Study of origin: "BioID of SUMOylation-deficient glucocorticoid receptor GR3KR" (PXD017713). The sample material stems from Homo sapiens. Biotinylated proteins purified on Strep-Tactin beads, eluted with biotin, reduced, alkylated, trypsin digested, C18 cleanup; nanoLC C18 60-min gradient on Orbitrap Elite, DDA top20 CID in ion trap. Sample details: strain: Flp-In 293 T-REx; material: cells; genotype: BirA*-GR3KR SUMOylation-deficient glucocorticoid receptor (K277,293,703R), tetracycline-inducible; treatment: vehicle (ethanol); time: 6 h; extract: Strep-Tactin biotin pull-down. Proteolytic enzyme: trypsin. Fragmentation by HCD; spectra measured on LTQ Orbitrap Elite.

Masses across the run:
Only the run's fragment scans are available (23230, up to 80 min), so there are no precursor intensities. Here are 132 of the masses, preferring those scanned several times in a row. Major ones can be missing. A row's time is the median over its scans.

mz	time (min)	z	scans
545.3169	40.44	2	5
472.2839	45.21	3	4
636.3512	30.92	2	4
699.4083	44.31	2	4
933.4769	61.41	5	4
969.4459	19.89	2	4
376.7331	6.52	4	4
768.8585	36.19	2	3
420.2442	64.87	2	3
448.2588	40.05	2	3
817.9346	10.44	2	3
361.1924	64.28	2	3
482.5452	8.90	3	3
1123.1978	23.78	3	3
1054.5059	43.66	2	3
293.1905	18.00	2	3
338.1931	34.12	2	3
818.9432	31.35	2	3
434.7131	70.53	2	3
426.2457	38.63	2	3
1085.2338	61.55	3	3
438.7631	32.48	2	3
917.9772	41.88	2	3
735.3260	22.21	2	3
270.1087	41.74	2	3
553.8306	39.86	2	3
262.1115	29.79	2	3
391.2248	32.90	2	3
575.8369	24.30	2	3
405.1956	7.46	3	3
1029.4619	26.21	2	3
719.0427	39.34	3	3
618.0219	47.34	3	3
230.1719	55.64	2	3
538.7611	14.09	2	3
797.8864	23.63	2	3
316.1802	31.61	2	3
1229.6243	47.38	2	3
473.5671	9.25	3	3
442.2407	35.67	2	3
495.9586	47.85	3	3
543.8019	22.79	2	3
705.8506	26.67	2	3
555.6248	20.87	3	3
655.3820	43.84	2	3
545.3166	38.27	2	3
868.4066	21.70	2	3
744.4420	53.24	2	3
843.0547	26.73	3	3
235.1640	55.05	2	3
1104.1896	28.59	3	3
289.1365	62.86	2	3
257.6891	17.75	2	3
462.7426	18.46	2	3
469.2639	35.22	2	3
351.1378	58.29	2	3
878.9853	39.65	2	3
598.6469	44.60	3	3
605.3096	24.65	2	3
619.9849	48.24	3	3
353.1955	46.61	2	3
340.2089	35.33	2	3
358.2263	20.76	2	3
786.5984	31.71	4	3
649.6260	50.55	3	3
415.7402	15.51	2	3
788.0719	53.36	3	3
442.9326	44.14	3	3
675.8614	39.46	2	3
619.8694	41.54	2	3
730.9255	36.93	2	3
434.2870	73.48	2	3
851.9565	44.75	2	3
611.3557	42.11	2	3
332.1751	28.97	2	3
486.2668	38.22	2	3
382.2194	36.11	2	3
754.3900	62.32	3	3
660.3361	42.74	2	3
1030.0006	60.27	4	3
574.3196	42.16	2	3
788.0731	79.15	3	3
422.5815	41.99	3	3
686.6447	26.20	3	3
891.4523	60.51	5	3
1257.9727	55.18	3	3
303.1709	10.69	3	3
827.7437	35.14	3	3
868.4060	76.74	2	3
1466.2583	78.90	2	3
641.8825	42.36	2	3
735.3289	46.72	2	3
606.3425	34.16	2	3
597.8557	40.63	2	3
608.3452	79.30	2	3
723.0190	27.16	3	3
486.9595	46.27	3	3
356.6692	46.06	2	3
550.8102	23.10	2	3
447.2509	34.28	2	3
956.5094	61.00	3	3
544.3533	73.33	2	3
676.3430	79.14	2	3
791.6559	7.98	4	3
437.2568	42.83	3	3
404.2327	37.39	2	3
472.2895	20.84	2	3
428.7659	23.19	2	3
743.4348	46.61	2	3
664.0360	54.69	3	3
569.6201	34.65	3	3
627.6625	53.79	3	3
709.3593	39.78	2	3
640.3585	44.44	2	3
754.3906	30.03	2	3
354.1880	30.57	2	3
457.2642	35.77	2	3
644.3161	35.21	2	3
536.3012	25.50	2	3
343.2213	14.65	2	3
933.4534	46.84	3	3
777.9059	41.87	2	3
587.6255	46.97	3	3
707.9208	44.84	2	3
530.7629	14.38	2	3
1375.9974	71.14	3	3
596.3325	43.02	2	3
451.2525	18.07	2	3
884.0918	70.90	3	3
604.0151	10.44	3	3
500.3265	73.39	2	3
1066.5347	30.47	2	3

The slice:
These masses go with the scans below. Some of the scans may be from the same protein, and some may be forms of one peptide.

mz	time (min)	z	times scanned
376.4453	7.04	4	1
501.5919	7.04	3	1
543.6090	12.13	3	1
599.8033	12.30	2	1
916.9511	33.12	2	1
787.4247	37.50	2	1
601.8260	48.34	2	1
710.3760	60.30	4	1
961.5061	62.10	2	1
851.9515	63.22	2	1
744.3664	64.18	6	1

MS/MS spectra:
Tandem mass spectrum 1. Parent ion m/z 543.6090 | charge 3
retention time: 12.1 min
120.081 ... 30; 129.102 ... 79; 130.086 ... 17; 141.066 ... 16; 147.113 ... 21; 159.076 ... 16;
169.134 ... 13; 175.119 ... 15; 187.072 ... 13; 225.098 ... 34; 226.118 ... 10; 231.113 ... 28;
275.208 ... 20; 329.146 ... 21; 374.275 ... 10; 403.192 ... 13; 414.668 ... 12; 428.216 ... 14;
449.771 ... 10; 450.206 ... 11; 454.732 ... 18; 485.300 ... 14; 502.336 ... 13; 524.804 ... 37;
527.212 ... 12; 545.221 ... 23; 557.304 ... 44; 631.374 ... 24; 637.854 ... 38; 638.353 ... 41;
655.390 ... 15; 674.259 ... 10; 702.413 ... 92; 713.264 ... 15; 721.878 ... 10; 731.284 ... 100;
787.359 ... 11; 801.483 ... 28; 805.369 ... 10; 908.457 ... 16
Assignments: 147.113: y1 +K, 275.208: y2 +K, 374.275: y3 +V, 502.336: y4 +Q, 631.374: y5 +E, 702.413: y6 +A, 801.483: y7 +V, 449.771: y8^2 +P, 721.878: y13^2, 187.072: b2 +GE, 545.221: b5 +DKD, 674.259: b6 +E, 731.284: b7 +G, 414.668: b8^2 +P, 129.102: y1-H2O, 130.086: y1-NH3, 527.212: b5-H2O, 159.076: a2, 329.146: internal AEQ, 428.216: internal VAEQ
Matches:
  GEDKDEGPVAEQVKK	0.99
From: Ataxin-2-like protein (ATXN2L, Q8WWM7)

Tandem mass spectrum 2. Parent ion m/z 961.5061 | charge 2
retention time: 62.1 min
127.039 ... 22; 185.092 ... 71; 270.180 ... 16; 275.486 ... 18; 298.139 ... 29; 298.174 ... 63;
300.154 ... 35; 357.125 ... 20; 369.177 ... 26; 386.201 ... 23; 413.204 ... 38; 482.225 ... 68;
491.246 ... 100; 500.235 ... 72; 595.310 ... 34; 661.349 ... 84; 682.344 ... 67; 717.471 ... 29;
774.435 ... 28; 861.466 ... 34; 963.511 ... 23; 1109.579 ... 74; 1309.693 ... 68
Assignments: 491.246: y4, 661.349: y6 +GL, 774.435: y7 +L, 861.466: y8 +S, 1109.579: y10 +FT, 1309.693: y12 +SL, 185.092: b2 +[Acetyl]-AA, 298.174: b3 +L, 413.204: b4 +D, 500.235: b5 +S, 386.201: y3-H2O, 482.225: b5-H2O, 595.310: b6-H2O, 682.344: b7-H2O, 270.180: a3, 300.154: internal ALD
Matches:
  [Acetyl]-AALDSLSLFTSLGLSEQK	0.99
From: Glutamine--tRNA ligase (QARS1, P47897)

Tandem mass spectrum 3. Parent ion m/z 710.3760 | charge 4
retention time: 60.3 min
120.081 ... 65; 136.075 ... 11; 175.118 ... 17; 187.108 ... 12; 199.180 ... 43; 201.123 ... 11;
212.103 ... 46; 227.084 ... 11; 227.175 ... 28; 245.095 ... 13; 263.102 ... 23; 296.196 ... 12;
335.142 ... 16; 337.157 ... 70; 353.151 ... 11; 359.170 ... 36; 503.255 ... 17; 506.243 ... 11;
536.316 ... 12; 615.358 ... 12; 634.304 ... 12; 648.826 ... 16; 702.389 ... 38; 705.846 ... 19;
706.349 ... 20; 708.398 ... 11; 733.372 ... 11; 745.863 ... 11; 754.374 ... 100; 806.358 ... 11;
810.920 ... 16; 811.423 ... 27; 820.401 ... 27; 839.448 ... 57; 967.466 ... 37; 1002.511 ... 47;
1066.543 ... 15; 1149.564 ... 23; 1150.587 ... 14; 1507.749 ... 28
Assignments: 175.118: y1 +R, 615.358: y5, 702.389: y6 +S, 839.448: y7 +H, 1002.511: y8 +Y, 1149.564: y9 +F, 648.826: y10^2 +F, 705.846: y11^2 +N, 1507.749: y12 +P, 754.374: y12^2, 503.255: y12^3, 810.920: y13^2 +L, 227.175: b2 +LI, 745.863: y12-NH3^2, 199.180: a2, 201.123: internal LS, 212.103: internal PN, 263.102: internal FD, 359.170: internal PNF, 506.243: internal PNFF, 806.358: internal PNFFYH, 120.081: imm(F), 136.075: imm(Y), 706.349: y11^2 13C, 811.423: y13^2 13C
Matches:
  LILSETSIFDVLPNFFYHSNQVVR	0.90
From: Acetyl-CoA carboxylase 1 (ACACA, Q13085)

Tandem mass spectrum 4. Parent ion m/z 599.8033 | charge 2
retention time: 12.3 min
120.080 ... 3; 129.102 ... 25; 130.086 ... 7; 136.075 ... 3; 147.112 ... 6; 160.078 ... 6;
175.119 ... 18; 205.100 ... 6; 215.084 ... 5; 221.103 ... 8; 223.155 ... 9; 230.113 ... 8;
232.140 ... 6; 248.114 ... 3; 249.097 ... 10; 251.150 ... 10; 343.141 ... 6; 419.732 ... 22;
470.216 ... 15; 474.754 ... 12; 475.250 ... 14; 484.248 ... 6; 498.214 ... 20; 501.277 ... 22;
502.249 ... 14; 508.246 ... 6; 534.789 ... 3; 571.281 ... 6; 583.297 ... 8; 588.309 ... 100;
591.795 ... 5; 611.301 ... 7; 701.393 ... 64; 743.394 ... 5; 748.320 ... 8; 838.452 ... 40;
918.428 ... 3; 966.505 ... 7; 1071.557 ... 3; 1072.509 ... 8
Assignments: 175.119: y1 +R, 501.277: y4 +PTQ, 588.309: y5 +S, 701.393: y6 +I, 838.452: y7 +H, 419.732: y7^2, 966.505: y8 +Q, 498.214: b4, 611.301: b5 +I, 484.248: y4-NH3, 571.281: y5-NH3, 474.754: y8-H2O^2, 475.250: y8-NH3^2, 215.084: b2-H2O, 343.141: b3-H2O, 205.100: a2, 470.216: a4, 223.155: internal HI-CO, 230.113: internal TQ, 251.150: internal HI
Matches:
  MTQHISPTQR	0.99
From: Acetyl-CoA carboxylase 1 (ACACA, Q13085)

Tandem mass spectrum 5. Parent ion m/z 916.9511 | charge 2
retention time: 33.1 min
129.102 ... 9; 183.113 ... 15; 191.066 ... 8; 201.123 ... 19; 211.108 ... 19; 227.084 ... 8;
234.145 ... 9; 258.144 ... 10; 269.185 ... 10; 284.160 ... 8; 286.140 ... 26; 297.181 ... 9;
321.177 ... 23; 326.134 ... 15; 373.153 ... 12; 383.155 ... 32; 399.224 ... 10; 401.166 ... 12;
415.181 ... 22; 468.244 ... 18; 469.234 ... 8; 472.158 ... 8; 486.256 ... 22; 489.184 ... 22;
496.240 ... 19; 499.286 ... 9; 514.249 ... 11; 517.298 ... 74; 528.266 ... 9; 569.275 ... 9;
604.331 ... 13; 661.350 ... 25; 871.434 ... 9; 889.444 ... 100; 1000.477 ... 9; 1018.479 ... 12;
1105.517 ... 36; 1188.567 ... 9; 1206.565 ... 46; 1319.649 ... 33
Assignments: 234.145: y2 +SK, 321.177: y3 +S, 517.298: y5 +PV, 604.331: y6 +S, 661.350: y7 +G, 889.444: y9 +PM, 1018.479: y10 +E, 1105.517: y11 +S, 1206.565: y12 +T, 1319.649: y13 +L, 401.166: b4, 514.249: b5 +L, 129.102: y1-H2O, 499.286: y5-H2O, 871.434: y9-H2O, 1000.477: y10-H2O, 211.108: b2-H2O, 326.134: b3-H2O, 383.155: b4-H2O, 496.240: b5-H2O, 201.123: a2, 486.256: a5, 284.160: internal SPV, 286.140: internal DGL, 373.153: internal PMGS, 399.224: internal DGLL, 415.181: internal TSEP, 569.275: internal PMGSPV
Matches:
  EVDGLLTSEPMGSPVSSK	0.99
From: Ataxin-2-like protein (ATXN2L, Q8WWM7)

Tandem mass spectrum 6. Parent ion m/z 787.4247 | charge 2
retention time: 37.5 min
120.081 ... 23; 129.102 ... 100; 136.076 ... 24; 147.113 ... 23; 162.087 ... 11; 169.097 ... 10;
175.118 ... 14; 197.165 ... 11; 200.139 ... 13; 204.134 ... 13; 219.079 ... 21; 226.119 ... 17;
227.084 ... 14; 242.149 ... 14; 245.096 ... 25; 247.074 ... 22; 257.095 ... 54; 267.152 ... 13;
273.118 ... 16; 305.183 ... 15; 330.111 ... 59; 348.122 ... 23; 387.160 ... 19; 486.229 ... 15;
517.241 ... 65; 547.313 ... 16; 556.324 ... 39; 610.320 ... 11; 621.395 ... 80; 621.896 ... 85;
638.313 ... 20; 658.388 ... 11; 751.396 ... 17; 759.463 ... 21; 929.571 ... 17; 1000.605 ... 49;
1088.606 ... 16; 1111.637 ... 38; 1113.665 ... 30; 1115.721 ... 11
Assignments: 147.113: y1 +K, 1088.606: y11, 273.118: b2 +[Carbamidomethyl]-SQ, 387.160: b3 +N, 486.229: b4 +V, 129.102: y1-H2O
Matches:
  [Carbamidomethyl]-SQNVMAAASIANIVK	0.35
  something else	0.65
From: T-complex protein 1 subunit alpha (TCP1, P17987), if the peptide is right

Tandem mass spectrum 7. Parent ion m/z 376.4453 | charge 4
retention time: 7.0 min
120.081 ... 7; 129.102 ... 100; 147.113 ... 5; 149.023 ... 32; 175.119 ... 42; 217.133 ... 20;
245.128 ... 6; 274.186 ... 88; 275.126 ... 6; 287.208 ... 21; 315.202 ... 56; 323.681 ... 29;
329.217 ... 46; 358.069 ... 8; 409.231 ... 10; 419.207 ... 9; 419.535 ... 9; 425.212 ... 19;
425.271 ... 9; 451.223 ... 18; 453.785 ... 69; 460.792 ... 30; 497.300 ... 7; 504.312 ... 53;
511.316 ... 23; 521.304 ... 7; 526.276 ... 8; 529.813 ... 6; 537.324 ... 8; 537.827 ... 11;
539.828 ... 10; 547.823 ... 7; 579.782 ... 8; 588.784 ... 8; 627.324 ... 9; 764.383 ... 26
Assignments: 175.119: y1 +R, 274.186: y2 +V, 526.276: y4 +HD, 627.324: y5 +T, 764.383: y6 +H, 451.223: y7^2 +H, 588.784: y9^2 +FQ, 425.212: y10^3 +P, 579.782: y9-H2O^2, 120.081: imm(F)
Matches:
  TKPFQHHTHDVR	0.99
From: U3 small nucleolar RNA-associated protein 4 homolog (UTP4, Q969X6)

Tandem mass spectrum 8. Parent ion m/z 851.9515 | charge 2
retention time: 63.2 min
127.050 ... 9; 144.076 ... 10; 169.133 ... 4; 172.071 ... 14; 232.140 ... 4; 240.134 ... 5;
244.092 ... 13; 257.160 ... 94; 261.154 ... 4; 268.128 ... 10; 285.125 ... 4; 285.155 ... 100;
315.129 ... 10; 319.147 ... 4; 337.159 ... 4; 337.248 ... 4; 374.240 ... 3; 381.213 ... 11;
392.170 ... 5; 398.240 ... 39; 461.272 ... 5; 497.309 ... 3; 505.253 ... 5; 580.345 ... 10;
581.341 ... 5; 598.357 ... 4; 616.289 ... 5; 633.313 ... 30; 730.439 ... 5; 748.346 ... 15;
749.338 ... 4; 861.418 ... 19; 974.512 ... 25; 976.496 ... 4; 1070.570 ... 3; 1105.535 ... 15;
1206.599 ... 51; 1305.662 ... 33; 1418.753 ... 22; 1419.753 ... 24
Assignments: 232.140: y2 +GR, 392.170: y3 +C[Carbamidomethyl], 505.253: y4 +L, 633.313: y5 +Q, 748.346: y6 +D, 861.418: y7 +I, 974.512: y8 +L, 1105.535: y9 +M, 1206.599: y10 +T, 1305.662: y11 +V, 1418.753: y12 +L, 172.071: b1 +[Carbamidomethyl]-N, 285.155: b2 +L, 398.240: b3 +L, 497.309: b4 +V, 598.357: b5 +T, 616.289: y5-NH3, 268.128: b2-NH3, 381.213: b3-NH3, 580.345: b5-H2O, 144.076: a1, 257.160: a2, 244.092: internal DQ, 1419.753: y12 13C
Matches:
  [Carbamidomethyl]-NLLVTMLIDQLC[Carbamidomethyl]GR	0.85
  something else	0.15
From: Acetyl-CoA carboxylase 1 (ACACA, Q13085)

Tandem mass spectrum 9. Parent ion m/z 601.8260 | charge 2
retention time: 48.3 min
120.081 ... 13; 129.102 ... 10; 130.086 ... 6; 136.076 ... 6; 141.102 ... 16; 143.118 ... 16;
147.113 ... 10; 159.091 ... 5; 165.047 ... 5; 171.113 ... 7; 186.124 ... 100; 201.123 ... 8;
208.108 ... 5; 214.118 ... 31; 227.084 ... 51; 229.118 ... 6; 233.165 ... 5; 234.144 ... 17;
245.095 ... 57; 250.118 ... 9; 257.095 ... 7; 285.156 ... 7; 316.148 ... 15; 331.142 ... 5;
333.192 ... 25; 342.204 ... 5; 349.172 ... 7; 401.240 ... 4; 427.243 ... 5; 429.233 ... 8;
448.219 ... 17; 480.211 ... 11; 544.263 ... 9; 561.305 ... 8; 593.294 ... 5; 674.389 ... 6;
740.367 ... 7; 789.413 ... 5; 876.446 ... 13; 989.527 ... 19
Assignments: 147.113: y1 +K, 333.192: y2 +W, 448.219: y3 +D, 561.305: y4 +L, 674.389: y5 +I, 789.413: y6 +D, 876.446: y7 +S, 989.527: y8 +I, 214.118: b2 +[Carbamidomethyl]-GV, 129.102: y1-H2O, 130.086: y1-NH3, 186.124: a2, 201.123: internal IS, 229.118: internal DI, 316.148: internal ISD, 342.204: internal DIL, 429.233: internal ISDI, 159.091: imm(W)
Matches:
  [Carbamidomethyl]-GVISDILDWK	0.65
  something else	0.35
From: Acetyl-CoA carboxylase 1 (ACACA, Q13085), if the peptide is right

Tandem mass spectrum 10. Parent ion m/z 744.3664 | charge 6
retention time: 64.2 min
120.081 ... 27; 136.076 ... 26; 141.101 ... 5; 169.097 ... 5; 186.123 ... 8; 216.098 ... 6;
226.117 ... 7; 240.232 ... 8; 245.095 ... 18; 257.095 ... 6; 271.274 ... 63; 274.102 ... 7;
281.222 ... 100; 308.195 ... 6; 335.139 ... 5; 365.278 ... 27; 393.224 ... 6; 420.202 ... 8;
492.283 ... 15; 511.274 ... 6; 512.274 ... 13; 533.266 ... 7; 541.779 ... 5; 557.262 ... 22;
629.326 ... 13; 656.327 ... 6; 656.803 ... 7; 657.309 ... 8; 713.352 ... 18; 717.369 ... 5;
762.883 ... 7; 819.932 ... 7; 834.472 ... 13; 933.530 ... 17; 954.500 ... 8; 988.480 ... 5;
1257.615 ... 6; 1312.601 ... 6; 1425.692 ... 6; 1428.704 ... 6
Assignments: 420.202: y3 +MNR, 557.262: y4 +H, 656.327: y5 +V, 954.500: y8 +GQL, 541.779: y9^2 +Q, 1312.601: y11 +DD, 656.803: y11^2, 1425.692: y12 +L, 713.352: y12^2, 762.883: y13^2 +V, 533.266: y9-NH3^2, 308.195: internal PPL, 492.283: internal PSPPL, 120.081: imm(F), 136.076: imm(Y), 657.309: y11^2 13C
Matches:
  LWESMSTQAFLPSPPLPSDMLTYTELVLDDQGQLVHMNR picked at isotope +1	0.60
  something else	0.40
From: Acetyl-CoA carboxylase 1 (ACACA, Q13085), if the peptide is right

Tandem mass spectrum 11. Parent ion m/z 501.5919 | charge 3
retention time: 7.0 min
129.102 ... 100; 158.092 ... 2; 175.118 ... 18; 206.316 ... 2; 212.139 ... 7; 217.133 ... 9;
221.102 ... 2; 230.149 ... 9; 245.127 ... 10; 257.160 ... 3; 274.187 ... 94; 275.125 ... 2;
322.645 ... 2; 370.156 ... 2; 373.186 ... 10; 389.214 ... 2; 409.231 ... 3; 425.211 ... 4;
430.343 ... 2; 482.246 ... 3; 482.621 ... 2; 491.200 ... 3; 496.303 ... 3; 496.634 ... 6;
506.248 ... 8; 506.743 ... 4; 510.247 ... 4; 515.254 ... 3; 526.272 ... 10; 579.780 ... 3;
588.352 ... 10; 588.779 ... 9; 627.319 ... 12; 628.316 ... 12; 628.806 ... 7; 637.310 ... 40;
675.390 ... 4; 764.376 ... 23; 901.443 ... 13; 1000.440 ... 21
Same neutral mass as scan 7, in a different charge state and at about the same time. Shared peaks include that scan's y1, y2, y4, y5, y6, y9^2 and y10^3.
Assignments: 175.118: y1 +R, 274.187: y2 +V, 389.214: y3 +D, 526.272: y4 +H, 627.319: y5 +T, 764.376: y6 +H, 901.443: y7 +H, 515.254: y8^2 +Q, 588.779: y9^2 +F, 637.310: y10^2 +P, 425.211: y10^3, 230.149: b2 +TK, 158.092: y1-NH3, 257.160: y2-NH3, 506.248: y8-H2O^2, 506.743: y8-NH3^2, 579.780: y9-H2O^2, 628.806: y10-NH3^2, 212.139: b2-H2O, 217.133: internal PF-CO, 245.127: internal PF, 275.125: internal HH, 373.186: internal PFQ, 491.200: internal HTHD, 510.247: internal PFQH
Matches:
  TKPFQHHTHDVR	0.98
From: U3 small nucleolar RNA-associated protein 4 homolog (UTP4, Q969X6)

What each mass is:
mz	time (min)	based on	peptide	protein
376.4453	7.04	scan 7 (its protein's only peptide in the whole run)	TKPFQHHTHDVR	UTP4 (rests on one peptide)
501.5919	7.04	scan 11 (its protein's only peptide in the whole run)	TKPFQHHTHDVR	UTP4 (rests on one peptide)
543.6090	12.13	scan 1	GEDKDEGPVAEQVKK	ATXN2L
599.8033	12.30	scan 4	MTQHISPTQR	ACACA
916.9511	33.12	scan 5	EVDGLLTSEPMGSPVSSK	ATXN2L
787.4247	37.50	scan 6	[Carbamidomethyl]-SQNVMAAASIANIVK (only a guess)	TCP1, if the peptide is right
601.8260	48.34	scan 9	[Carbamidomethyl]-GVISDILDWK (uncertain)	ACACA, if the peptide is right
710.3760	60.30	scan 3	LILSETSIFDVLPNFFYHSNQVVR	ACACA
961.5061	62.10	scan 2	[Acetyl]-AALDSLSLFTSLGLSEQK	QARS1
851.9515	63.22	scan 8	[Carbamidomethyl]-NLLVTMLIDQLC[Carbamidomethyl]GR	ACACA
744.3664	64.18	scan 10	LWESMSTQAFLPSPPLPSDMLTYTELVLDDQGQLVHMNR picked at isotope +1 (uncertain)	ACACA, if the peptide is right

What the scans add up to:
- Scans 1 and 5: 2 peptides of Ataxin-2-like protein (ATXN2L, Q8WWM7). These scans cover residues 582-599 and 642-656 of its 1075 residues.
- Scans 3, 4 and 8: 3 peptides of Acetyl-CoA carboxylase 1 (ACACA, Q13085). These scans cover residues 1038-1051, 1123-1146 and 2322-2331 of its 2346 residues. Scans 9 and 10 may belong here too.